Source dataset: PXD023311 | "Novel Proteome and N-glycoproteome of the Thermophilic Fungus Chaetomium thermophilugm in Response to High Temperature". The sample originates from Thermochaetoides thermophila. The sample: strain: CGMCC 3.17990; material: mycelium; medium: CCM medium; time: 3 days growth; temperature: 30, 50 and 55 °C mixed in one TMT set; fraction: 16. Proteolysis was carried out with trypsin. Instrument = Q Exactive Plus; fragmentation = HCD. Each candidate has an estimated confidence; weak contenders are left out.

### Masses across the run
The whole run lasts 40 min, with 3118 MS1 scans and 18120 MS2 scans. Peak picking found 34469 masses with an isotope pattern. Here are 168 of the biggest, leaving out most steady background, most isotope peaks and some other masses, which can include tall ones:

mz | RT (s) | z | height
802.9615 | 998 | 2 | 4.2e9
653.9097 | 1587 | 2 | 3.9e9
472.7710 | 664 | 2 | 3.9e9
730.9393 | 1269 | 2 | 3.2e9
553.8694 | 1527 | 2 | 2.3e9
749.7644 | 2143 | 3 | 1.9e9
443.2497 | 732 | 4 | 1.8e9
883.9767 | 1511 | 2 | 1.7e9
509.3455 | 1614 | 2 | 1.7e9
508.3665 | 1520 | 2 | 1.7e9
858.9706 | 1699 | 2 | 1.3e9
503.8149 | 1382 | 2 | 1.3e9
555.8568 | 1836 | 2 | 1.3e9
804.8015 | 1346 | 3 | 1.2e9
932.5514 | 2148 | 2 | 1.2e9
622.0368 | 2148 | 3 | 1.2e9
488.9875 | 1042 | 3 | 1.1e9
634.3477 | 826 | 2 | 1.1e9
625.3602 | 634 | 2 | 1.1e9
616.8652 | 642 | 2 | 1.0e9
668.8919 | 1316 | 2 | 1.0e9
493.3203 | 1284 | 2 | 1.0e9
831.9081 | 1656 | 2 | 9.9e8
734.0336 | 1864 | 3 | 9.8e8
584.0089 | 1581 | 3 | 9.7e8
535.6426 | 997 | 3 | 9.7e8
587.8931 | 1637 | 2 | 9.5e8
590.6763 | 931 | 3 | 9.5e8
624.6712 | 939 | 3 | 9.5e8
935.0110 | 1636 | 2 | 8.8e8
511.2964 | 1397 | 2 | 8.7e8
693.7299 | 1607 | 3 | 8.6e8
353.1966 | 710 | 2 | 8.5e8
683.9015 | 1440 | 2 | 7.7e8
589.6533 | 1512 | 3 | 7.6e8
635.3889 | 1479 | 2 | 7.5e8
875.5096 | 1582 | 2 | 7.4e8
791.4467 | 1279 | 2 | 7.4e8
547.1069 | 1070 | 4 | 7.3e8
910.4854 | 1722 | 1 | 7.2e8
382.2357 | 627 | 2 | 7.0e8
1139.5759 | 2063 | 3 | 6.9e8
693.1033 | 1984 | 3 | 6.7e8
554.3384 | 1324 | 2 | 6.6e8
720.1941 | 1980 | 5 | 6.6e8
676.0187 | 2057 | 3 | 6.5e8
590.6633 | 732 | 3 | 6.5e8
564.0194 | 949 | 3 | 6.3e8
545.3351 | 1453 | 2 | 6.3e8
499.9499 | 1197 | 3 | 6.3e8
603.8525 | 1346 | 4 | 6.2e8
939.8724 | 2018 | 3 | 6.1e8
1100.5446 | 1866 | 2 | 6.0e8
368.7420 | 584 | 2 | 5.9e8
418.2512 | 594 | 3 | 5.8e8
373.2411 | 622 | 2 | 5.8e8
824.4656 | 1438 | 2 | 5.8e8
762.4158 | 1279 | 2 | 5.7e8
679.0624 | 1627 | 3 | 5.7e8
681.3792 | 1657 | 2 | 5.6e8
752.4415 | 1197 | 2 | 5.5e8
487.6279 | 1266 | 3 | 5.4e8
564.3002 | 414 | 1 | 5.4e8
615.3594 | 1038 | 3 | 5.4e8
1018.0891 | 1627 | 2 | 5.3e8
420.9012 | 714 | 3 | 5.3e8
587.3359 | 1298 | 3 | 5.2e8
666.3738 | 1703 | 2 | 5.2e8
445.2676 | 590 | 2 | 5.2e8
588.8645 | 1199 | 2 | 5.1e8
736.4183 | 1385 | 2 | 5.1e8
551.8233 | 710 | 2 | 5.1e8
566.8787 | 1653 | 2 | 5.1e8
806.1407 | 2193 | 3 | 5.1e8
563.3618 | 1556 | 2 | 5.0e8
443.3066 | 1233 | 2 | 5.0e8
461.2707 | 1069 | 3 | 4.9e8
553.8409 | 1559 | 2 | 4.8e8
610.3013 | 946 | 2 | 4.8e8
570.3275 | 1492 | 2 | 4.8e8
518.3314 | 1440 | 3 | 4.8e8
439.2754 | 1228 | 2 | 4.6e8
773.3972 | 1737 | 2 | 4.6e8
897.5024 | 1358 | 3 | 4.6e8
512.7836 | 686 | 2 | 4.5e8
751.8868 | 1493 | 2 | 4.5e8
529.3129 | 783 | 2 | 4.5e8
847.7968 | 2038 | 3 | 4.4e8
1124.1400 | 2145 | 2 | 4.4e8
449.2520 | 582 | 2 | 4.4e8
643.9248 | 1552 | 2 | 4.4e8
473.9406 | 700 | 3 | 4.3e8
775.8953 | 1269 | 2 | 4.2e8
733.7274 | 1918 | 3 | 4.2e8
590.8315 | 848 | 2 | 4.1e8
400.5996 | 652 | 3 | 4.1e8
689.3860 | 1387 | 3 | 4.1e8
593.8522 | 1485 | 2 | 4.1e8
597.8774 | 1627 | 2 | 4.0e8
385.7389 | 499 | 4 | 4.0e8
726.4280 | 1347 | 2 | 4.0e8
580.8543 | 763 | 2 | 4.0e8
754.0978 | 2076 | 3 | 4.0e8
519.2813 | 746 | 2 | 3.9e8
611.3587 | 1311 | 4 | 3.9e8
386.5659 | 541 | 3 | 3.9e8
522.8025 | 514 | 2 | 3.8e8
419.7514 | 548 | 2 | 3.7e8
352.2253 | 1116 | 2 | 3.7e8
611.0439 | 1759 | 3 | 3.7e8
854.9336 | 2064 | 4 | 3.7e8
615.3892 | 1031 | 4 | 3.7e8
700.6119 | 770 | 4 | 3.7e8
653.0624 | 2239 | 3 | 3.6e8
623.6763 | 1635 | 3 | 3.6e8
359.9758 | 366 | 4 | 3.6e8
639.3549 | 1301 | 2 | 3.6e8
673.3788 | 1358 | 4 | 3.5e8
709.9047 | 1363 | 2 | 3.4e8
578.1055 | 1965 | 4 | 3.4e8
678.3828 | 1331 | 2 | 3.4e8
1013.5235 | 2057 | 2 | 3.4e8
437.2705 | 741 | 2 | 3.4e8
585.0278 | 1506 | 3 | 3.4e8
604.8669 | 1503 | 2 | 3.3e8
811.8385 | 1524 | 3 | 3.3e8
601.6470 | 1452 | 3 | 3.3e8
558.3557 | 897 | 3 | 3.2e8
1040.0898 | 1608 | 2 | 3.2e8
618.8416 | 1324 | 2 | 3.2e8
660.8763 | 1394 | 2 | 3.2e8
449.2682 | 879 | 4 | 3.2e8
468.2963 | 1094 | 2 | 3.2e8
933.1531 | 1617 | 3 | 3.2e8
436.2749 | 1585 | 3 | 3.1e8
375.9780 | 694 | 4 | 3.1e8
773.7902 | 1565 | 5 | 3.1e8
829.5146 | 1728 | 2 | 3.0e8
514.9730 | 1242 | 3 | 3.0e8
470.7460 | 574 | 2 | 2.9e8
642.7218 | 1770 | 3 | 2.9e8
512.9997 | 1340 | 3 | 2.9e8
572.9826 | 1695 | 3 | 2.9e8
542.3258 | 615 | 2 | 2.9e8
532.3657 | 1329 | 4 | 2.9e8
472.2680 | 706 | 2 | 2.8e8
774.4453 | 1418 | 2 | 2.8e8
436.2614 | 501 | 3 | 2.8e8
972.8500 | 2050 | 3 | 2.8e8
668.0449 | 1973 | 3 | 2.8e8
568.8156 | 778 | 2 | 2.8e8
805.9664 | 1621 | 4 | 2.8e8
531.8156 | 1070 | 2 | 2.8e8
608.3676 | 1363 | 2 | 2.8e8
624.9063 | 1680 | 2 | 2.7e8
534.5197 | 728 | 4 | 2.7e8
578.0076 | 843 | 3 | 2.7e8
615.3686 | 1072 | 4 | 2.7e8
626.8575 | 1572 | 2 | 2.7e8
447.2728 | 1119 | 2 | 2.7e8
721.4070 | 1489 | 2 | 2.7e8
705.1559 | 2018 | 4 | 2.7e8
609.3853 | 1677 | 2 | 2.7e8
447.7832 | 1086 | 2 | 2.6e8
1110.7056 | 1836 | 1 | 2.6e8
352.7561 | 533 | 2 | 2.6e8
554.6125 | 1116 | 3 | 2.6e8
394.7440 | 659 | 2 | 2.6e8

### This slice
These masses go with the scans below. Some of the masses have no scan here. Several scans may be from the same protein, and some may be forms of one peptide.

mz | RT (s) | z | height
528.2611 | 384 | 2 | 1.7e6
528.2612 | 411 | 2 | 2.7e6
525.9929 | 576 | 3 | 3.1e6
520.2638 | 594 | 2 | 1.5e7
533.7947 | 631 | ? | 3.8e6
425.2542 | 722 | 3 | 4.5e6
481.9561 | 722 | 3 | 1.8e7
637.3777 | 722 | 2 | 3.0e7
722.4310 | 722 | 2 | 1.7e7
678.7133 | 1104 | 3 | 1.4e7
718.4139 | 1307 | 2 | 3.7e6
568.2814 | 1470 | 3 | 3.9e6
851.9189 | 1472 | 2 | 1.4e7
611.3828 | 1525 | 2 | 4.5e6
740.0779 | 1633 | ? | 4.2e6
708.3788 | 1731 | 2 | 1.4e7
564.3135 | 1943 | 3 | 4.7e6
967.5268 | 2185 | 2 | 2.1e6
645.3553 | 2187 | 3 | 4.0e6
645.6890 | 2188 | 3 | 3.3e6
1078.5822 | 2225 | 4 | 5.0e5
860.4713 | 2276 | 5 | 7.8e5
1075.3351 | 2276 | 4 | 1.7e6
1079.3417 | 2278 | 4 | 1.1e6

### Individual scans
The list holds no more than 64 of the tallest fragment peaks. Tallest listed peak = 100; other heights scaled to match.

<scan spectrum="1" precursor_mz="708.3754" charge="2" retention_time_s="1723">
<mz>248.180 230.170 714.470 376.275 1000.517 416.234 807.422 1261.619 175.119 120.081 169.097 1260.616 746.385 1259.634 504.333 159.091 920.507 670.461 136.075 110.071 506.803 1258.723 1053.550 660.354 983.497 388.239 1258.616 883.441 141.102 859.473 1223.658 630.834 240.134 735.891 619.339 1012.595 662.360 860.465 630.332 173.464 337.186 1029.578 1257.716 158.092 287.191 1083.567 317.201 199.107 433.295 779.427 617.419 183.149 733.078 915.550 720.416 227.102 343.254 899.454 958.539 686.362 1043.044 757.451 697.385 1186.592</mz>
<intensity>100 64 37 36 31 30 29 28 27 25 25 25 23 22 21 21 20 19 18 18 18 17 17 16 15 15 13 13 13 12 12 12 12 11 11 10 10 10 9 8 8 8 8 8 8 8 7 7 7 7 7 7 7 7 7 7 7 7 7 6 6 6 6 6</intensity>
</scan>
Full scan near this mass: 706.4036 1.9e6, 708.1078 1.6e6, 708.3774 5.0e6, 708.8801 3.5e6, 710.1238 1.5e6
Peptide: [+229.1629]-GEPFFLYTGR
Estimated probability: 99%
Other possibilities: -
Protein: Tryptophan--tRNA ligase, cytoplasmic (CTHT_0061760, G0SFE5, Chaetomium thermophilum)
Identified fragments: {"120.081": "imm F", "136.075": "imm Y", "158.092": "y1-17", "175.119": "y1", "230.170": "tag ion", "287.191": "b1", "388.239": "a2", "416.234": "b2", "660.354": "b4", "779.427": "a5", "807.422": "b5", "920.507": "b6", "983.497": "y8-17", "1000.517": "y8", "1083.567": "b7"}

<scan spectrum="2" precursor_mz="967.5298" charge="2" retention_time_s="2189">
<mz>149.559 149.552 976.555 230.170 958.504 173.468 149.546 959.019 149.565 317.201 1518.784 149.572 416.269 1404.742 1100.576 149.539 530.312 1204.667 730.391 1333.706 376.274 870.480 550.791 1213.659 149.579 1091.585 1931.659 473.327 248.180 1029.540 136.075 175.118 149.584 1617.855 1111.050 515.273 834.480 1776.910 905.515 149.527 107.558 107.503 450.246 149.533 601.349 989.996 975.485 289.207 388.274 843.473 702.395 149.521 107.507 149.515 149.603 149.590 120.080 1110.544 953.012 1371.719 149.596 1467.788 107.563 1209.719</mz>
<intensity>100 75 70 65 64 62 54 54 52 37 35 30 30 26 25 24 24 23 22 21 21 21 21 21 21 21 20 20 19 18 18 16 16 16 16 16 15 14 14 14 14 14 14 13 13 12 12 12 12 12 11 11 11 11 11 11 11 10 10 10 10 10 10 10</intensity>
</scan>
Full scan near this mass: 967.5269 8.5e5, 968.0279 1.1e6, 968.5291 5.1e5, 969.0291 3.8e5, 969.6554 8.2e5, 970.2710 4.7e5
Peptide: [+229.1629]-SVNAELDAALASIFAGR
Estimated probability: 99%
Other possibilities: -
Protein: Ubiquitin ligase activity-like protein (CTHT_0025600, G0S608, Chaetomium thermophilum)
Identified fragments: {"120.080": "imm F", "175.118": "y1", "230.170": "tag ion", "289.207": "a1", "317.201": "b1", "388.274": "a2", "416.269": "b2", "450.246": "y4", "530.312": "b3", "601.349": "b4", "702.395": "a5", "730.391": "b5", "834.480": "y8", "843.473": "b6", "905.515": "y9", "958.504": "b7", "959.019": "p-17^2+", "976.555": "y10", "1029.540": "b8", "1091.585": "y11", "1100.576": "b9", "1204.667": "y12", "1213.659": "b10", "1333.706": "y13", "1371.719": "b12", "1404.742": "y14", "1467.788": "b13-17", "1518.784": "y15", "1617.855": "y16"}

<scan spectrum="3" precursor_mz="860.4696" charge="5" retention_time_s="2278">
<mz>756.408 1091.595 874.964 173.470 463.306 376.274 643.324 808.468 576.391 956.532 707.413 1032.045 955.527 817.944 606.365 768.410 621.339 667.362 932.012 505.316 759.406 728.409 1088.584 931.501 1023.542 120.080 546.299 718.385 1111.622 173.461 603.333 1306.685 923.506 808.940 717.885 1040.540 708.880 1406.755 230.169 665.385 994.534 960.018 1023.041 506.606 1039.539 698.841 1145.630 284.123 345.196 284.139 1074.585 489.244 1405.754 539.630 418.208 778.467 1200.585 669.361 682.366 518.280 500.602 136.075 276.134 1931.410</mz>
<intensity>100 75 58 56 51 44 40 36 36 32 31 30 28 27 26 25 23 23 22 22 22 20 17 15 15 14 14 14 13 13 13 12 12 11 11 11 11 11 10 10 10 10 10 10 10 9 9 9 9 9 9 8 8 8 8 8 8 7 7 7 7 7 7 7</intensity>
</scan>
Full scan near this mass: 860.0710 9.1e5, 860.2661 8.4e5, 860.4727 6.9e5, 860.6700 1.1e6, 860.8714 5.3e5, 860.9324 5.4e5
Peptide: [+229.1629]-K[+229.1629]DMSDGLQTTVNLGSGLIAGFAAAIVSQPADTMLSK[+229.1629] picked at isotope +3
Estimated probability: 99%
Other possibilities: -
Protein: Putative mitochondrial phosphate carrier protein (CTHT_0005820, G0RY88, Chaetomium thermophilum)
Identified fragments: {"120.080": "imm F", "230.169": "tag ion", "276.134": "internal AGF", "284.123": "internal PAD", "376.274": "y1", "463.306": "y2", "518.280": "b5^2+", "546.299": "y8^2+", "576.391": "y3", "603.333": "b7^2+", "667.362": "b8^2+", "708.880": "b9-18^2+", "717.885": "b9^2+", "718.385": "b9^2+ isotope", "759.406": "b10-18^2+", "768.410": "b10^2+", "808.940": "b11-18^2+", "817.944": "b11^2+", "874.964": "b12^2+", "923.506": "y6", "931.501": "b13^2+", "960.018": "b14^2+", "994.534": "y7", "1023.041": "b16-18^2+", "1023.542": "b16-18^2+ isotope", "1032.045": "b16^2+", "1074.585": "p^4+", "1088.584": "b17^2+", "1091.595": "y8", "1145.630": "y21^2+", "1306.685": "y10", "1405.754": "y11", "1406.755": "y11 isotope"}

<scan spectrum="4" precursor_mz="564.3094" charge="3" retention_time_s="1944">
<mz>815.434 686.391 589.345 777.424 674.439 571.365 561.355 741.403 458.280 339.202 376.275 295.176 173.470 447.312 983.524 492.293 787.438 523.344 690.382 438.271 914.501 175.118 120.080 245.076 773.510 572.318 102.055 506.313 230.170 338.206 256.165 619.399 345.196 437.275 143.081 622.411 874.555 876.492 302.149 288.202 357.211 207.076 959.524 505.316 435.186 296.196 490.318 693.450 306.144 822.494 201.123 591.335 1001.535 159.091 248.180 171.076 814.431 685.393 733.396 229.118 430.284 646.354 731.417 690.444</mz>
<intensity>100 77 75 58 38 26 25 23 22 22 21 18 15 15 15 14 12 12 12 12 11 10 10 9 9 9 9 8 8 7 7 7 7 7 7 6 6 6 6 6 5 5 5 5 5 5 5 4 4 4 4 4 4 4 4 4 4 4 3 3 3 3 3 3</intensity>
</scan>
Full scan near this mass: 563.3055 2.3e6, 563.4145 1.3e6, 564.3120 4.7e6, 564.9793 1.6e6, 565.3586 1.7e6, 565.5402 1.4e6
Peptide: [+229.1629]-DLLDEVSTPGFLR
Estimated probability: 99%
Other possibilities: -
Protein: UDP-N-acetylglucosamine transferase subunit ALG13 (ALG13, G0S9I9, Chaetomium thermophilum)
Identified fragments: {"102.055": "imm E", "120.080": "imm F", "175.118": "y1", "201.123": "internal LD-28", "229.118": "internal LD", "230.170": "tag ion", "245.076": "internal DE", "288.202": "y2", "295.176": "y5^2+", "302.149": "internal PGF", "345.196": "b1", "430.284": "a2", "458.280": "b2", "492.293": "y4", "571.365": "b3", "572.318": "y5-17", "589.345": "y5", "686.391": "b4", "777.424": "y7", "787.438": "a5", "815.434": "b5", "876.492": "y8", "914.501": "b6", "983.524": "b7-18", "1001.535": "b7"}

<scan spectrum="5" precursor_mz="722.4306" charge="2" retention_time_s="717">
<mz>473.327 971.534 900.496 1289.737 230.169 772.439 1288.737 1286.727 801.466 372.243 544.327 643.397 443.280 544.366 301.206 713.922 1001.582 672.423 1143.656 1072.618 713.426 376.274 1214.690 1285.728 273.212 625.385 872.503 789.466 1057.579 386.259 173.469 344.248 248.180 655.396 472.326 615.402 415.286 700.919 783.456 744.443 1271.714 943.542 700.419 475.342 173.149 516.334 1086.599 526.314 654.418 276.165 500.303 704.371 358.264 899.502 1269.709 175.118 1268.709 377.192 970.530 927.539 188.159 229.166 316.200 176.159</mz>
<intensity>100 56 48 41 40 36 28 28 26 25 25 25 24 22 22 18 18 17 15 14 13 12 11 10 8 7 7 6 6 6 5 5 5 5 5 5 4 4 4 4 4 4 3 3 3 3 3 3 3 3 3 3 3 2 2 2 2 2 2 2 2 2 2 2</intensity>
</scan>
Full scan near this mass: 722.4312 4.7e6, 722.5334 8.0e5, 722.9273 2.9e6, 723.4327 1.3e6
Peptide: [+229.1629]-AAATVEQAPK[+229.1629]
Estimated probability: 99%
Other possibilities: -
Protein: Tryptophan--tRNA ligase, cytoplasmic (CTHT_0061760, G0SFE5, Chaetomium thermophilum)
Identified fragments: {"230.169": "tag ion", "273.212": "a1", "301.206": "b1", "344.248": "a2", "358.264": "y1-18", "372.243": "b2", "376.274": "y1", "415.286": "a3", "443.280": "b3", "473.327": "y2", "516.334": "a4", "526.314": "b4-18", "544.327": "b4", "544.366": "y3", "615.402": "a5", "625.385": "b5-18", "643.397": "b5", "655.396": "y4-17", "672.423": "y4", "713.426": "p-18^2+", "713.922": "p-17^2+", "744.443": "a6", "772.439": "b6", "783.456": "y5-18", "801.466": "y5", "872.503": "a7", "900.496": "b7", "943.542": "a8", "971.534": "b8", "1001.582": "y7", "1072.618": "y8", "1143.656": "y9"}

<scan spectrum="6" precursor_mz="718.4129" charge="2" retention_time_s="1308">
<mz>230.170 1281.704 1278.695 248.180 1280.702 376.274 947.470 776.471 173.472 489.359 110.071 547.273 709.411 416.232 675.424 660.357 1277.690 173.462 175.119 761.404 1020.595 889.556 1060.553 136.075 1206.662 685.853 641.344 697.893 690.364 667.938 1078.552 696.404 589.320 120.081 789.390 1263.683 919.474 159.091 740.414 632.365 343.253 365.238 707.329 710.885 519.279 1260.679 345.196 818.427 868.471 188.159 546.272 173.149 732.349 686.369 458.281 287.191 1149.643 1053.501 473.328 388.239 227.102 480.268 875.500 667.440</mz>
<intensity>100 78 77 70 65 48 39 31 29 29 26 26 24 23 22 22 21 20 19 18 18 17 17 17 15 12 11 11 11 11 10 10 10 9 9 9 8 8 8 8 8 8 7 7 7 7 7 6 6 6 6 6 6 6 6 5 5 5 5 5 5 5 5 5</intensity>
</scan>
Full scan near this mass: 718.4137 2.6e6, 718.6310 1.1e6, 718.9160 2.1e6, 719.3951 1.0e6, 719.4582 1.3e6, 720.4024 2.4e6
Peptide: [+229.1629]-GEMLTGELK[+229.1629]
Estimated probability: 99%
Other possibilities: -
Protein: Tryptophan--tRNA ligase, cytoplasmic (CTHT_0061760, G0SFE5, Chaetomium thermophilum)
Identified fragments: {"230.170": "tag ion", "287.191": "b1", "376.274": "y1", "388.239": "a2", "416.232": "b2", "489.359": "y2", "519.279": "a3", "547.273": "b3", "632.365": "a4", "660.357": "b4", "675.424": "y4", "709.411": "p-18^2+", "761.404": "b5", "776.471": "y5", "818.427": "b6", "889.556": "y6", "919.474": "a7", "947.470": "b7", "1020.595": "y7", "1060.553": "b8", "1149.643": "y8"}

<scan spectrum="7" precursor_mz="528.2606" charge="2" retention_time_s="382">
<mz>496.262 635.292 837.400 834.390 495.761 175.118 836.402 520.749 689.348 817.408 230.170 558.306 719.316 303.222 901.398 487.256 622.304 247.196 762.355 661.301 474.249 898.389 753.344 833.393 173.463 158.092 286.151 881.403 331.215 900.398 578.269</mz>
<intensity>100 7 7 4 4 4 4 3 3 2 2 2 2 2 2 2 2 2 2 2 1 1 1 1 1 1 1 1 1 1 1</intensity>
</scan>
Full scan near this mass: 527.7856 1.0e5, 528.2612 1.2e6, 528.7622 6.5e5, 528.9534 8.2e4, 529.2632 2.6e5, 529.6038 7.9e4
Peptide: [+229.1629]-TM[+15.9949]GSMQR
Estimated probability: 90%
Other possibilities: -
Protein: NADH-ubiquinone oxidoreductase chain 1 (CTHT_m000470, G1DJA6, Chaetomium thermophilum)
Identified fragments: {"158.092": "y1-17", "175.118": "y1", "230.170": "tag ion", "286.151": "y2-17", "303.222": "a1", "331.215": "b1", "496.262": "p-64^2+", "558.306": "b4-64", "578.269": "y5", "622.304": "b4", "689.348": "b5-64", "753.344": "b5", "817.408": "b6-64", "881.403": "b6"}

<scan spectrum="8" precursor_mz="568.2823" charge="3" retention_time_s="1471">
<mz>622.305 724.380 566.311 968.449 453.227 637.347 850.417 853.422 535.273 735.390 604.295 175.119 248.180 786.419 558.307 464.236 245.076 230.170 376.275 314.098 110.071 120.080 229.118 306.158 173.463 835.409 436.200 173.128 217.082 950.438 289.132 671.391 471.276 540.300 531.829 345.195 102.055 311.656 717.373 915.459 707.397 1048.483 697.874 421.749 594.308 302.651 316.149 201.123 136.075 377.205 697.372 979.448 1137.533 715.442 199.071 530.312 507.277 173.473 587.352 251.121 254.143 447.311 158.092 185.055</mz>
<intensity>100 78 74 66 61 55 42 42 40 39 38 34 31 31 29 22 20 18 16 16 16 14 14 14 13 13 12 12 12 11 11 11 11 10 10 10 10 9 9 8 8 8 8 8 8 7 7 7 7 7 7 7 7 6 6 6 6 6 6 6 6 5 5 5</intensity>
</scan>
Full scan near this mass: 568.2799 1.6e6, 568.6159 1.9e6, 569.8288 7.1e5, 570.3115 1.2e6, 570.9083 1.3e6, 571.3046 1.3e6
Peptide: [+229.1629]-M[+15.9949]SASIDESAIFMR
Estimated probability: 99%
Other possibilities: -
Protein: Tryptophan--tRNA ligase, cytoplasmic (CTHT_0061760, G0SFE5, Chaetomium thermophilum)
Identified fragments: {"102.055": "imm E", "120.080": "imm F", "158.092": "y1-17", "173.128": "internal SI-28", "175.119": "y1", "199.071": "internal ES-18", "201.123": "internal SI", "217.082": "internal ES", "229.118": "internal ID", "230.170": "tag ion", "245.076": "internal DE", "289.132": "y2-17", "306.158": "y2", "316.149": "internal SID", "377.205": "b1", "436.200": "y3-17", "453.227": "y3", "464.236": "b2", "471.276": "b3-64", "507.277": "a3", "535.273": "b3", "558.307": "b4-64", "566.311": "y4", "594.308": "a4", "604.295": "b4-18", "622.305": "b4", "637.347": "y5", "671.391": "b5-64", "707.397": "a5", "717.373": "b5-18", "724.380": "y6", "735.390": "b5", "786.419": "b6-64", "835.409": "y7-18", "850.417": "b6", "853.422": "y7", "915.459": "b7-64", "950.438": "y8-18", "968.449": "y8", "1048.483": "b8-18", "1137.533": "b9"}

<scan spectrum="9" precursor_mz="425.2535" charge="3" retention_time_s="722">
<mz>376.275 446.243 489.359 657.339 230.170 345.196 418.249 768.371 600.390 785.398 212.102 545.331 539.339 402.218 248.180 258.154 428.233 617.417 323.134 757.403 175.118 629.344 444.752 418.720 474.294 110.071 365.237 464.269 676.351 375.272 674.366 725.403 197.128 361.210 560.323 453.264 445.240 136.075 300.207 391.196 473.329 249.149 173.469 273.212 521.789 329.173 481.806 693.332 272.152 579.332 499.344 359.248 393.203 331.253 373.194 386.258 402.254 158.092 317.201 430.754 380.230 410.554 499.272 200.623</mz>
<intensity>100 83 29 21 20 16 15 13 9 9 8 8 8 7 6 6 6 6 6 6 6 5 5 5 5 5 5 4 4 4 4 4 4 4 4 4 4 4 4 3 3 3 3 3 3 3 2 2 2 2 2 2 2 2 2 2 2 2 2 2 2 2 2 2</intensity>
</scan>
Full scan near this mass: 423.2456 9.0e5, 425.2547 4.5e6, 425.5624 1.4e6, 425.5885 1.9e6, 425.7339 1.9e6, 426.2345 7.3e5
Peptide: [+229.1629]-DTPNQIK[+229.1629]
Estimated probability: 99%
Other possibilities: -
Protein: Tryptophan--tRNA ligase, cytoplasmic (CTHT_0061760, G0SFE5, Chaetomium thermophilum)
Identified fragments: {"212.102": "internal PN", "230.170": "tag ion", "317.201": "a1", "345.196": "b1", "359.248": "y1-17", "376.275": "y1", "418.249": "a2", "428.233": "b2-18", "446.243": "b2", "489.359": "y2", "600.390": "y3-17", "617.417": "y3", "629.344": "a4", "657.339": "b4", "757.403": "a5", "768.371": "b5-17", "785.398": "b5"}

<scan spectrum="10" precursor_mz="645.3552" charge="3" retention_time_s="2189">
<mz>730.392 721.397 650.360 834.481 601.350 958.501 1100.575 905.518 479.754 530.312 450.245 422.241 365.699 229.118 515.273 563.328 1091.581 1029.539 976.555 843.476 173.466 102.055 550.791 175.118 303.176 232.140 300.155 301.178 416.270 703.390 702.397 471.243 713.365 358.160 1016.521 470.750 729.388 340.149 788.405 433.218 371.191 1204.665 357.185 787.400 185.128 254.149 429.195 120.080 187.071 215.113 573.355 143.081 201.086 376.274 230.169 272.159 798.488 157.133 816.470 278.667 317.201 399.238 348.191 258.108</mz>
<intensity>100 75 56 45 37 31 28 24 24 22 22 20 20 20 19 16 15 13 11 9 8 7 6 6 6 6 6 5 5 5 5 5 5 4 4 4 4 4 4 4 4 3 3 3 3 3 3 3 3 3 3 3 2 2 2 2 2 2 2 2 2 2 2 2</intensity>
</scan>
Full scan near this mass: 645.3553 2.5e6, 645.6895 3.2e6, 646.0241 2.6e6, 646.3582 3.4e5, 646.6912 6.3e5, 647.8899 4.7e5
Same neutral mass as scan 2, in a different charge state and at about the same time. Recurring here: that scan's b9, y1, y4, y8, y9, y10, y11 and y12.
Peptide: [+229.1629]-SVNAELDAALASIFAGR
Estimated probability: 99%
Other possibilities: -
Protein: Ubiquitin ligase activity-like protein (CTHT_0025600, G0S608, Chaetomium thermophilum)
Identified fragments: {"102.055": "imm E", "120.080": "imm F", "143.081": "internal AA", "157.133": "internal AL-28", "175.118": "y1", "185.128": "internal AL", "187.071": "internal DA", "201.086": "internal AE", "215.113": "y2-17", "229.118": "internal LD", "230.169": "tag ion", "232.140": "y2", "254.149": "internal LAS-18", "258.108": "internal DAA", "272.159": "internal LAS", "300.155": "internal LDA", "303.176": "y3", "317.201": "b1", "340.149": "internal ELD-18", "348.191": "internal SIF", "358.160": "internal ELD", "371.191": "internal LDAA", "416.270": "b2", "429.195": "internal AELD", "433.218": "y4-17", "450.245": "y4", "530.312": "b3", "563.328": "y5", "573.355": "a4", "601.350": "b4", "650.360": "y6", "702.397": "a5", "703.390": "y7-18", "713.365": "b5-17", "721.397": "y7", "730.392": "b5", "816.470": "y8-18", "834.481": "y8", "843.476": "b6", "905.518": "y9", "958.501": "b7", "976.555": "y10", "1029.539": "b8", "1091.581": "y11", "1100.575": "b9", "1204.665": "y12"}

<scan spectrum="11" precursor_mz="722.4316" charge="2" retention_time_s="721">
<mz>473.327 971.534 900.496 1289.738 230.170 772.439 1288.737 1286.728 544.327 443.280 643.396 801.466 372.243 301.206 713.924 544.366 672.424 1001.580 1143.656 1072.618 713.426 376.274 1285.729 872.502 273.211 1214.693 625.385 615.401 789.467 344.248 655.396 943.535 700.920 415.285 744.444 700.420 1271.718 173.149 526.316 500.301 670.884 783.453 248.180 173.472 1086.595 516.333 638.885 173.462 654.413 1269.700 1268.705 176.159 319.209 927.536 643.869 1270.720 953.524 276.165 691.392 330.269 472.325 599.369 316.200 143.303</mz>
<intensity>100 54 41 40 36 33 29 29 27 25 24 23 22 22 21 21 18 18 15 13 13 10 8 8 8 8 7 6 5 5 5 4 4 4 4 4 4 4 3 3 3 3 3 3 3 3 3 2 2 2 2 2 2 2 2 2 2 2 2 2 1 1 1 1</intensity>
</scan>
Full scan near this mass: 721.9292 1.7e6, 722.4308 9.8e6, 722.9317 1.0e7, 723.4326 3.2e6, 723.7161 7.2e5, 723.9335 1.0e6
The same precursor as scan 5 and at about the same time. Recurring here: scan 5's y1, y2, y3, y4, y5, y7, y8 and y9.
Peptide: [+229.1629]-AAATVEQAPK[+229.1629]
Estimated probability: 99%
Other possibilities: -
Protein: Tryptophan--tRNA ligase, cytoplasmic (CTHT_0061760, G0SFE5, Chaetomium thermophilum)
Identified fragments: {"230.170": "tag ion", "273.211": "a1", "301.206": "b1", "344.248": "a2", "372.243": "b2", "376.274": "y1", "415.285": "a3", "443.280": "b3", "473.327": "y2", "516.333": "a4", "526.316": "b4-18", "544.327": "b4", "544.366": "y3", "615.401": "a5", "625.385": "b5-18", "643.396": "b5", "654.413": "y4-18", "655.396": "y4-17", "672.424": "y4", "713.426": "p-18^2+", "713.924": "p-17^2+", "744.444": "a6", "772.439": "b6", "783.453": "y5-18", "801.466": "y5", "872.502": "a7", "900.496": "b7", "943.535": "a8", "953.524": "b8-18", "971.534": "b8", "1001.580": "y7", "1072.618": "y8", "1143.656": "y9"}

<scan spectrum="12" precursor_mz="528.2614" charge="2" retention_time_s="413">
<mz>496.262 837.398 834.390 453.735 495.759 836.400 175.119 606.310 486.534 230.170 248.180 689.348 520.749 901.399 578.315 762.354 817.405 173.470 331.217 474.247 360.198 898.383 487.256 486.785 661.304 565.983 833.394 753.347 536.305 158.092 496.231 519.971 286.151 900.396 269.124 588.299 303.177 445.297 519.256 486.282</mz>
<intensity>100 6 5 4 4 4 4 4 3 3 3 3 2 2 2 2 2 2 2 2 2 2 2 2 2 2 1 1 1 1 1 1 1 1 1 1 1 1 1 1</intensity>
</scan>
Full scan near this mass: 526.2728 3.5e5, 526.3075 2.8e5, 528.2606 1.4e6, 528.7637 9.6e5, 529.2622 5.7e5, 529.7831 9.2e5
Same precursor as scan 7. A modification may sit on another residue here, which would move the fragments between the two sites. Recurring here: scan 7's b1, b5 and y1.
Peptide: [+229.1629]-TMGSM[+15.9949]QR
Estimated probability: 90%
Other possibilities: -
Protein: NADH-ubiquinone oxidoreductase chain 1 (CTHT_m000470, G1DJA6, Chaetomium thermophilum)
Identified fragments: {"158.092": "y1-17", "175.119": "y1", "230.170": "tag ion", "269.124": "y4^2+", "286.151": "y2-17", "303.177": "y2", "331.217": "b1", "496.262": "p-64^2+", "519.256": "p-18^2+", "578.315": "a4", "588.299": "b4-18", "606.310": "b4", "661.304": "y6-64", "689.348": "b5-64", "753.347": "b5", "817.405": "b6-64"}

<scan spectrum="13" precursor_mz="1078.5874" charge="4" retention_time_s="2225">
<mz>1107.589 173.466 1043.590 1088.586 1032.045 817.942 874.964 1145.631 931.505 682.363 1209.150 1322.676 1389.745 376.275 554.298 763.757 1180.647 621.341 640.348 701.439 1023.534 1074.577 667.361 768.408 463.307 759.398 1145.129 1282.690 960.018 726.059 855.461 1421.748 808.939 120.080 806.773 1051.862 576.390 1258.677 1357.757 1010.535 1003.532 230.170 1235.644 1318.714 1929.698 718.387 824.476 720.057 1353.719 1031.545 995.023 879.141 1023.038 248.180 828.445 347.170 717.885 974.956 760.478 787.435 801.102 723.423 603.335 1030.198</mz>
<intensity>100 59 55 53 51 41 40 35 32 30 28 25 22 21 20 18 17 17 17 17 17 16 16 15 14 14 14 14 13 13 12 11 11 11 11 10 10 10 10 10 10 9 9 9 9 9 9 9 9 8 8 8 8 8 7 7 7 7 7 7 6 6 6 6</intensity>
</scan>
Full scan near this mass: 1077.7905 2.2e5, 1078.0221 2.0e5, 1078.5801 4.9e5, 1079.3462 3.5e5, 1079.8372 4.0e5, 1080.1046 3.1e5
Peptide: [+229.1629]-K[+229.1629]DMSDGLQTTVNLGSGLIAGFAAAIVSQPADTM[+15.9949]LSK[+229.1629]
Estimated probability: 99%
Other possibilities: -
Protein: Putative mitochondrial phosphate carrier protein (CTHT_0005820, G0RY88, Chaetomium thermophilum)
Identified fragments: {"120.080": "imm F", "230.170": "tag ion", "347.170": "internal AGFA", "376.275": "y1", "463.307": "y2", "554.298": "y8^2+", "576.390": "y3", "603.335": "b7^2+", "667.361": "b8^2+", "717.885": "b9^2+", "718.387": "b9^2+ isotope", "723.423": "y4", "759.398": "b10-18^2+", "760.478": "y5-64", "768.408": "b10^2+", "808.939": "b11-18^2+", "817.942": "b11^2+", "824.476": "y5", "874.964": "b12^2+", "931.505": "b13^2+", "960.018": "b14^2+", "995.023": "b15-17^2+", "1003.532": "b15^2+", "1010.535": "y7", "1023.038": "b16-18^2+", "1023.534": "b16-17^2+", "1032.045": "b16^2+", "1043.590": "y8-64", "1088.586": "b17^2+", "1107.589": "y8", "1145.129": "b18^2+", "1145.631": "b18^2+ isotope", "1180.647": "b19^2+", "1209.150": "b20^2+", "1235.644": "y9", "1258.677": "y10-64", "1282.690": "b21^2+", "1322.676": "y10", "1353.719": "b23^2+", "1357.757": "y11-64", "1421.748": "y11"}

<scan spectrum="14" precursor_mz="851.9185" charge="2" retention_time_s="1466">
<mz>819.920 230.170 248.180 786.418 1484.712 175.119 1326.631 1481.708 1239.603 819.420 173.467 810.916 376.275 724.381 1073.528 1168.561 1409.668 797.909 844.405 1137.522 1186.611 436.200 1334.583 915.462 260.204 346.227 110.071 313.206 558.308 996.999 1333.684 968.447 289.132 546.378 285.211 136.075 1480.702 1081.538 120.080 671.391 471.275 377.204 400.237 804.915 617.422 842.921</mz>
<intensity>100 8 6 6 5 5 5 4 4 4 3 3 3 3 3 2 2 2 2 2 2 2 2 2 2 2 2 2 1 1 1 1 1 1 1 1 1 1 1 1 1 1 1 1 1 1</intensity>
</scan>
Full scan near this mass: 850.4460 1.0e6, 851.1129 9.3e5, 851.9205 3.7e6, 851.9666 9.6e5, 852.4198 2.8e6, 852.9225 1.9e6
The same neutral mass as scan 8, at another charge and at about the same time. Recurring here: scan 8's b1, b9, y1, y6 and y8.
Peptide: [+229.1629]-M[+15.9949]SASIDESAIFMR
Estimated probability: 90%
Other possibilities: -
Protein: Tryptophan--tRNA ligase, cytoplasmic (CTHT_0061760, G0SFE5, Chaetomium thermophilum)
Identified fragments: {"120.080": "imm F", "175.119": "y1", "230.170": "tag ion", "289.132": "y2-17", "377.204": "b1", "400.237": "b2-64", "436.200": "y3-17", "471.275": "b3-64", "558.308": "b4-64", "671.391": "b5-64", "724.381": "y6", "786.418": "b6-64", "819.920": "p-64^2+", "842.921": "p-18^2+", "915.462": "b7-64", "968.447": "y8", "1073.528": "b9-64", "1081.538": "y9", "1137.522": "b9", "1168.561": "y10", "1186.611": "b10-64", "1239.603": "y11", "1326.631": "y12", "1333.684": "b11-64"}

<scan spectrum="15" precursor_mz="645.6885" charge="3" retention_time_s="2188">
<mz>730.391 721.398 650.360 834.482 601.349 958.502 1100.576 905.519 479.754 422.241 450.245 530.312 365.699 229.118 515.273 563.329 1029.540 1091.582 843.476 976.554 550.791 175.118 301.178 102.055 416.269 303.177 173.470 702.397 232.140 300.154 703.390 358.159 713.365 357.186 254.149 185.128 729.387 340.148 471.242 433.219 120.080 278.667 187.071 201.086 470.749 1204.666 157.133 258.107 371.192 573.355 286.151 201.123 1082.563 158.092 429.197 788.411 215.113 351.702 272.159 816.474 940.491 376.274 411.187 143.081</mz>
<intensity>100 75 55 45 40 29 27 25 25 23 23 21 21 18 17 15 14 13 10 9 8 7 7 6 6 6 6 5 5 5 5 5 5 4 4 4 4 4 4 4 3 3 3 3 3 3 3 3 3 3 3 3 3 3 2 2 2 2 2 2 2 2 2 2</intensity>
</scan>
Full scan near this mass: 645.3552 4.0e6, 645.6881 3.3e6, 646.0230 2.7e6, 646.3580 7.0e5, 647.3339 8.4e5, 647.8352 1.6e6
Peptide: [+229.1629]-SVNAELDAALASIFAGR picked at isotope +1
Estimated probability: 99%
Other possibilities: -
Protein: Ubiquitin ligase activity-like protein (CTHT_0025600, G0S608, Chaetomium thermophilum)
Identified fragments: {"102.055": "imm E", "120.080": "imm F", "143.081": "internal AA", "157.133": "internal AL-28", "158.092": "y1-17", "175.118": "y1", "185.128": "internal AL", "187.071": "internal DA", "201.086": "internal AE", "201.123": "internal SI", "215.113": "y2-17", "229.118": "internal LD", "232.140": "y2", "254.149": "internal LAS-18", "258.107": "internal DAA", "272.159": "internal LAS", "286.151": "y3-17", "300.154": "internal LDA", "303.177": "y3", "340.148": "internal ELD-18", "358.159": "internal ELD", "371.192": "internal LDAA", "416.269": "b2", "429.197": "internal AELD", "433.219": "y4-17", "450.245": "y4", "530.312": "b3", "563.329": "y5", "573.355": "a4", "601.349": "b4", "650.360": "y6", "702.397": "a5", "703.390": "y7-18", "713.365": "b5-17", "721.398": "y7", "730.391": "b5", "816.474": "y8-18", "834.482": "y8", "843.476": "b6", "905.519": "y9", "940.491": "b7-18", "958.502": "b7", "976.554": "y10", "1029.540": "b8", "1082.563": "b9-18", "1091.582": "y11", "1100.576": "b9", "1204.666": "y12"}

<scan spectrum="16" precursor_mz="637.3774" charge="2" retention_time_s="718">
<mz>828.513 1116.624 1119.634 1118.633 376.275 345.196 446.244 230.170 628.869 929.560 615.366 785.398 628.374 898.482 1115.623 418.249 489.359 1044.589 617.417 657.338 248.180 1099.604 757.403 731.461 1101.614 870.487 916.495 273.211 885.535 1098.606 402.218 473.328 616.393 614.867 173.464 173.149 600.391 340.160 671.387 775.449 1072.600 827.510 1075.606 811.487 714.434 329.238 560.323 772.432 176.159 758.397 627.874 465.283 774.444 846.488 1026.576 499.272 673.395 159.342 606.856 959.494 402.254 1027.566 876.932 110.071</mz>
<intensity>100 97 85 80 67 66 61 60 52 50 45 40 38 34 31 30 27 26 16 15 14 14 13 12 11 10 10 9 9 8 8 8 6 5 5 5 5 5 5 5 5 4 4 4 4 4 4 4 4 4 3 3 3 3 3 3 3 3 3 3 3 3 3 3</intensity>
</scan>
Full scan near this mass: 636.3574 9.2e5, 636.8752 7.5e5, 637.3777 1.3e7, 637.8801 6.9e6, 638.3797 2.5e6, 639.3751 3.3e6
Same neutral mass as scan 9, in a different charge state and at about the same time. Shared peaks include scan 9's b1, b2, b4, b5, y1, y2 and y3.
Peptide: [+229.1629]-DTPNQIK[+229.1629]
Estimated probability: 99%
Other possibilities: -
Protein: Tryptophan--tRNA ligase, cytoplasmic (CTHT_0061760, G0SFE5, Chaetomium thermophilum)
Identified fragments: {"230.170": "tag ion", "340.160": "internal PNQ", "345.196": "b1", "376.275": "y1", "418.249": "a2", "446.244": "b2", "465.283": "y6^2+", "489.359": "y2", "600.391": "y3-17", "617.417": "y3", "628.374": "p-18^2+", "628.869": "p-17^2+", "657.338": "b4", "714.434": "y4-17", "731.461": "y4", "757.403": "a5", "785.398": "b5", "811.487": "y5-17", "828.513": "y5", "870.487": "a6", "898.482": "b6", "929.560": "y6"}

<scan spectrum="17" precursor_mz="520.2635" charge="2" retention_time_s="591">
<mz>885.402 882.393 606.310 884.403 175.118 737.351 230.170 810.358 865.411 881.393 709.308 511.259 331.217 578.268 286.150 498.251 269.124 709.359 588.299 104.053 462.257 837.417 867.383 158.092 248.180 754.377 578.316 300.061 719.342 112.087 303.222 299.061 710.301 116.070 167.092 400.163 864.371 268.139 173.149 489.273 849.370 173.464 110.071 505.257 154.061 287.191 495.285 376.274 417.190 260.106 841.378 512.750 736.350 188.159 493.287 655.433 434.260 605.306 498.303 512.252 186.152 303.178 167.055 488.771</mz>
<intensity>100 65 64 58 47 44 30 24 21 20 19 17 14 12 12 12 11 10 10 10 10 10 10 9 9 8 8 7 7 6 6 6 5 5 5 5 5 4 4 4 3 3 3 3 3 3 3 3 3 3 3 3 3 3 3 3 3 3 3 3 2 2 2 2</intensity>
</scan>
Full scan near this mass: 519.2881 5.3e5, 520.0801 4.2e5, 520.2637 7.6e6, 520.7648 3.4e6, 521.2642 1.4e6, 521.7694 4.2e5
Against scan 7, this peptide measures about 15.99 Da lighter. Recurring here: scan 7's b1, y1 and y5. Shifted by that mass: that scan's b4 to 606.310, b5 to 737.351, b6 to 865.411.
Peptide: [+229.1629]-TMGSMQR
Estimated probability: 98%
Other possibilities: -
Protein: NADH-ubiquinone oxidoreductase chain 1 (CTHT_m000470, G1DJA6, Chaetomium thermophilum)
Identified fragments: {"104.053": "imm M", "112.087": "imm R-17", "158.092": "y1-17", "175.118": "y1", "230.170": "tag ion", "286.150": "y2-17", "303.178": "y2", "303.222": "a1", "331.217": "b1", "417.190": "y3-17", "434.260": "a2", "462.257": "b2", "511.259": "p-18^2+", "578.268": "y5", "578.316": "a4", "588.299": "b4-18", "606.310": "b4", "709.308": "y6", "709.359": "a5", "719.342": "b5-18", "737.351": "b5", "837.417": "a6", "865.411": "b6"}

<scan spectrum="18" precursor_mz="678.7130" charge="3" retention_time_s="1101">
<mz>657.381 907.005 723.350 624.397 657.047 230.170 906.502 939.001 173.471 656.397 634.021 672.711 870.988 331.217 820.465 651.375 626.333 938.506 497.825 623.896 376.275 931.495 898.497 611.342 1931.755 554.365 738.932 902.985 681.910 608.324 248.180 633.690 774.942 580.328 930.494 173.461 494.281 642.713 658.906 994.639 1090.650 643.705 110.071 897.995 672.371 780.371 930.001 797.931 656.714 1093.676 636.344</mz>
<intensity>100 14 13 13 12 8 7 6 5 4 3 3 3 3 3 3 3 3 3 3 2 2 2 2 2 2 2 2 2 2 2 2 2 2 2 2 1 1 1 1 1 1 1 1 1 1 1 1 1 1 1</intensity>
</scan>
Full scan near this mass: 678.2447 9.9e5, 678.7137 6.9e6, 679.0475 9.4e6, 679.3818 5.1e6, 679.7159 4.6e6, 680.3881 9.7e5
Peptide: [+229.1629]-TYNN[+0.9840]GM[+15.9949]LGGFK[+229.1629]K[+229.1629]
Estimated probability: 90%
Other possibilities: -
Protein: Putative mitochondrial phosphate carrier protein (CTHT_0005820, G0RY88, Chaetomium thermophilum)
Identified fragments: {"230.170": "tag ion", "331.217": "b1", "376.275": "y1", "494.281": "b2", "497.825": "y5^2+", "554.365": "y6^2+", "580.328": "a3", "608.324": "b3", "624.397": "y8-64^2+", "656.397": "y8^2+", "657.381": "p-64^3+", "672.711": "p-18^3+", "723.350": "b4", "780.371": "b5", "994.639": "y5"}

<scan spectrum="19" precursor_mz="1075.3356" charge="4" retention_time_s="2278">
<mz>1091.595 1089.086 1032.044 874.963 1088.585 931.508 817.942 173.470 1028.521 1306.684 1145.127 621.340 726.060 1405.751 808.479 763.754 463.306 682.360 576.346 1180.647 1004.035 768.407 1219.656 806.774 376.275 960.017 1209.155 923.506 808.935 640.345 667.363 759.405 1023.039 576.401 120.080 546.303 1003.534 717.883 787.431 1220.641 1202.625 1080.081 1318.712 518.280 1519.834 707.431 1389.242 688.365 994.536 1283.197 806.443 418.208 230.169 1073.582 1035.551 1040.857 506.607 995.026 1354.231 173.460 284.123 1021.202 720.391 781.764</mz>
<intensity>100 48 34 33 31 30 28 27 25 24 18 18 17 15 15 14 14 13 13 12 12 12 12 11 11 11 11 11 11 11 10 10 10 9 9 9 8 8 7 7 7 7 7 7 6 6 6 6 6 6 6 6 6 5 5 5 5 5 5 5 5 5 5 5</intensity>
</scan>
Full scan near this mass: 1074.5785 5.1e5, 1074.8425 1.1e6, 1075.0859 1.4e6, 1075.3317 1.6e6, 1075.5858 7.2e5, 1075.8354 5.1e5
Peptide: [+229.1629]-K[+229.1629]DMSDGLQTTVNLGSGLIAGFAAAIVSQPADTMLSK[+229.1629] picked at isotope +3
Estimated probability: 99%
Other possibilities: -
Protein: Putative mitochondrial phosphate carrier protein (CTHT_0005820, G0RY88, Chaetomium thermophilum)
Identified fragments: {"120.080": "imm F", "230.169": "tag ion", "284.123": "internal PAD", "376.275": "y1", "463.306": "y2", "518.280": "b5^2+", "546.303": "y8^2+", "667.363": "b8^2+", "707.431": "y4", "717.883": "b9^2+", "759.405": "b10-18^2+", "768.407": "b10^2+", "808.479": "y5", "808.935": "b11-18^2+", "817.942": "b11^2+", "874.963": "b12^2+", "923.506": "y6", "931.508": "b13^2+", "960.017": "b14^2+", "994.536": "y7", "995.026": "b15-17^2+", "1003.534": "b15^2+", "1004.035": "y18^2+", "1023.039": "b16-18^2+", "1032.044": "b16^2+", "1035.551": "b5", "1073.582": "y8-18", "1080.081": "b17-17^2+", "1088.585": "b17^2+", "1089.086": "b17^2+ isotope", "1091.595": "y8", "1145.127": "b18^2+", "1180.647": "b19^2+", "1202.625": "y9-17", "1209.155": "b20^2+", "1219.656": "y9", "1306.684": "y10", "1389.242": "b24^2+", "1405.751": "y11"}

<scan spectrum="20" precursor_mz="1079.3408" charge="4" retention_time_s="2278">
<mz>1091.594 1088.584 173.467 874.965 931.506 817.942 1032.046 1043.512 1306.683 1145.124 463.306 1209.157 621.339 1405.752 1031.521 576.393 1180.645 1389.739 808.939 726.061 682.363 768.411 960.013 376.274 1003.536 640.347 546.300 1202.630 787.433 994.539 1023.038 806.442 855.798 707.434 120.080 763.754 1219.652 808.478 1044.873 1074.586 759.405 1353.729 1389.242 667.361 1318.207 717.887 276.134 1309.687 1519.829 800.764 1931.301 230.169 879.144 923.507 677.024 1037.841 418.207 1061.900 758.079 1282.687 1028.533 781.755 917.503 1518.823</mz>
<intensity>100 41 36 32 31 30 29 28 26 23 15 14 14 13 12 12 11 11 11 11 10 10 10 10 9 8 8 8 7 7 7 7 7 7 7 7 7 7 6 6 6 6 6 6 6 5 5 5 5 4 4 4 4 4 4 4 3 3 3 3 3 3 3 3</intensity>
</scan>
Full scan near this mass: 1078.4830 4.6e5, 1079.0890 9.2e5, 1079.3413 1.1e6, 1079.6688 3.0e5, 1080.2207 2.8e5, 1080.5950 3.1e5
Peptide: [+229.1629]-K[+229.1629]DMSDGLQTTVNLGSGLIAGFAAAIVSQP[+15.9949]ADTMLSK[+229.1629] picked at isotope +3
Estimated probability: 98%
Other possibilities: -
Protein: Putative mitochondrial phosphate carrier protein (CTHT_0005820, G0RY88, Chaetomium thermophilum)
Identified fragments: {"120.080": "imm F", "230.169": "tag ion", "276.134": "internal AGF", "376.274": "y1", "463.306": "y2", "576.393": "y3", "667.361": "b8^2+", "707.434": "y4", "717.887": "b9^2+", "759.405": "b10-18^2+", "768.411": "b10^2+", "808.478": "y5", "808.939": "b11-18^2+", "817.942": "b11^2+", "874.965": "b12^2+", "923.507": "y6", "931.506": "b13^2+", "960.013": "b14^2+", "994.539": "y7", "1003.536": "b15^2+", "1023.038": "b16-18^2+", "1032.046": "b16^2+", "1088.584": "b17^2+", "1145.124": "b18^2+", "1180.645": "b19^2+", "1209.157": "b20^2+", "1282.687": "b21^2+", "1309.687": "b22-17^2+", "1318.207": "b22^2+", "1353.729": "b23^2+", "1389.242": "b24^2+", "1389.739": "b24^2+ isotope"}

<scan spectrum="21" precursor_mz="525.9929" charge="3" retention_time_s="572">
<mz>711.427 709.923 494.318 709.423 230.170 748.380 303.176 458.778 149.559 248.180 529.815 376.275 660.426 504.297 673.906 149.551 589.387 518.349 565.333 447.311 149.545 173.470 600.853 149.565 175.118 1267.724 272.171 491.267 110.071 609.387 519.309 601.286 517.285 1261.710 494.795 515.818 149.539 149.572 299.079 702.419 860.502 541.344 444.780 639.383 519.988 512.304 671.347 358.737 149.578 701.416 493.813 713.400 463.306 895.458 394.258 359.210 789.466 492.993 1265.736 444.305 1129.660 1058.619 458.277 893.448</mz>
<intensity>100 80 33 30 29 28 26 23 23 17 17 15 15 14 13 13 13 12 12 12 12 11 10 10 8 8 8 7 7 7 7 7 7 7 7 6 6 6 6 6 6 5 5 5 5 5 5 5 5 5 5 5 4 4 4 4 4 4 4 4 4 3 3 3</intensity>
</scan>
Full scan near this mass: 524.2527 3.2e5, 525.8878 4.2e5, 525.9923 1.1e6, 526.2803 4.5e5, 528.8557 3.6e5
Peptide: [+229.1629]-EK[+229.1629]AEAAAAK[+229.1629]
Estimated probability: 99%
Other possibilities: -
Protein: Tryptophan--tRNA ligase, cytoplasmic (CTHT_0061760, G0SFE5, Chaetomium thermophilum)
Identified fragments: {"230.170": "tag ion", "358.737": "b2^2+", "359.210": "b1", "376.275": "y1", "394.258": "b3^2+", "447.311": "y2", "458.778": "b4^2+", "518.349": "y3", "519.988": "p-18^3+", "529.815": "b6^2+", "565.333": "b7^2+", "589.387": "y4", "600.853": "b8^2+", "609.387": "y8^2+", "660.426": "y5", "789.466": "y6", "860.502": "y7", "1058.619": "b6", "1129.660": "b7"}

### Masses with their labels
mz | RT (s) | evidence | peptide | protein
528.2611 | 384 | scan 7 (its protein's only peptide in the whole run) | [+229.1629]-TM[+15.9949]GSMQR | NADH-ubiquinone oxidoreductase chain 1 (G1DJA6) (rests on one peptide)
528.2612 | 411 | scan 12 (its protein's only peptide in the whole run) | [+229.1629]-TMGSM[+15.9949]QR | NADH-ubiquinone oxidoreductase chain 1 (G1DJA6) (rests on one peptide)
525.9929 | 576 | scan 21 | [+229.1629]-EK[+229.1629]AEAAAAK[+229.1629] | Tryptophan--tRNA ligase, cytoplasmic (G0SFE5)
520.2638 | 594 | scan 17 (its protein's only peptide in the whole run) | [+229.1629]-TMGSMQR | NADH-ubiquinone oxidoreductase chain 1 (G1DJA6) (rests on one peptide)
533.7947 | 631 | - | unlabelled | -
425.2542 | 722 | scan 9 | [+229.1629]-DTPNQIK[+229.1629] | Tryptophan--tRNA ligase, cytoplasmic (G0SFE5)
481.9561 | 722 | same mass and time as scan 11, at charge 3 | [+229.1629]-AAATVEQAPK[+229.1629] | Tryptophan--tRNA ligase, cytoplasmic (G0SFE5)
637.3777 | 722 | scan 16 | [+229.1629]-DTPNQIK[+229.1629] | Tryptophan--tRNA ligase, cytoplasmic (G0SFE5)
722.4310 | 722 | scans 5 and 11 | [+229.1629]-AAATVEQAPK[+229.1629] | Tryptophan--tRNA ligase, cytoplasmic (G0SFE5)
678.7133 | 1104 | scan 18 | [+229.1629]-TYNN[+0.9840]GM[+15.9949]LGGFK[+229.1629]K[+229.1629] | Putative mitochondrial phosphate carrier protein (G0RY88)
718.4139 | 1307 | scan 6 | [+229.1629]-GEMLTGELK[+229.1629] | Tryptophan--tRNA ligase, cytoplasmic (G0SFE5)
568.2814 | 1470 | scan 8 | [+229.1629]-M[+15.9949]SASIDESAIFMR | Tryptophan--tRNA ligase, cytoplasmic (G0SFE5)
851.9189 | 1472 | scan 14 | [+229.1629]-M[+15.9949]SASIDESAIFMR | Tryptophan--tRNA ligase, cytoplasmic (G0SFE5)
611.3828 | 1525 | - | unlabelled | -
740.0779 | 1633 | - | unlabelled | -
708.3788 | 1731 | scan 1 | [+229.1629]-GEPFFLYTGR | Tryptophan--tRNA ligase, cytoplasmic (G0SFE5)
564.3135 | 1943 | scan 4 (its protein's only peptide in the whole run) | [+229.1629]-DLLDEVSTPGFLR | ALG13 (rests on one peptide)
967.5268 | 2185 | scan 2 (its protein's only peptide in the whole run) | [+229.1629]-SVNAELDAALASIFAGR | Ubiquitin ligase activity-like protein (G0S608) (rests on one peptide)
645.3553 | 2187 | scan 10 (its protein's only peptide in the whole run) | [+229.1629]-SVNAELDAALASIFAGR | Ubiquitin ligase activity-like protein (G0S608) (rests on one peptide)
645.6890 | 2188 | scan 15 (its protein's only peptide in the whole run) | [+229.1629]-SVNAELDAALASIFAGR picked at isotope +1 | Ubiquitin ligase activity-like protein (G0S608) (rests on one peptide)
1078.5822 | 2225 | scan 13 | [+229.1629]-K[+229.1629]DMSDGLQTTVNLGSGLIAGFAAAIVSQPADTM[+15.9949]LSK[+229.1629] | Putative mitochondrial phosphate carrier protein (G0RY88)
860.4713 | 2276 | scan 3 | [+229.1629]-K[+229.1629]DMSDGLQTTVNLGSGLIAGFAAAIVSQPADTMLSK[+229.1629] picked at isotope +3 | Putative mitochondrial phosphate carrier protein (G0RY88)
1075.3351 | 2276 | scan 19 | [+229.1629]-K[+229.1629]DMSDGLQTTVNLGSGLIAGFAAAIVSQPADTMLSK[+229.1629] picked at isotope +3 | Putative mitochondrial phosphate carrier protein (G0RY88)
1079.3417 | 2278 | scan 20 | [+229.1629]-K[+229.1629]DMSDGLQTTVNLGSGLIAGFAAAIVSQP[+15.9949]ADTMLSK[+229.1629] picked at isotope +3 | Putative mitochondrial phosphate carrier protein (G0RY88)

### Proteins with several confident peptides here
- Scans 1, 5, 6, 8, 9, 11, 14, 16 and 21: 6 peptides of Tryptophan--tRNA ligase, cytoplasmic (CTHT_0061760, G0SFE5, Chaetomium thermophilum). These scans cover residues 94-103, 293-312, 366-374 and 465-483 of its 492 residues.
- Scans 3, 13, 18, 19 and 20: 2 peptides of Putative mitochondrial phosphate carrier protein (CTHT_0005820, G0RY88, Chaetomium thermophilum). These scans cover residues 49-60 and 203-238 of its 293 residues.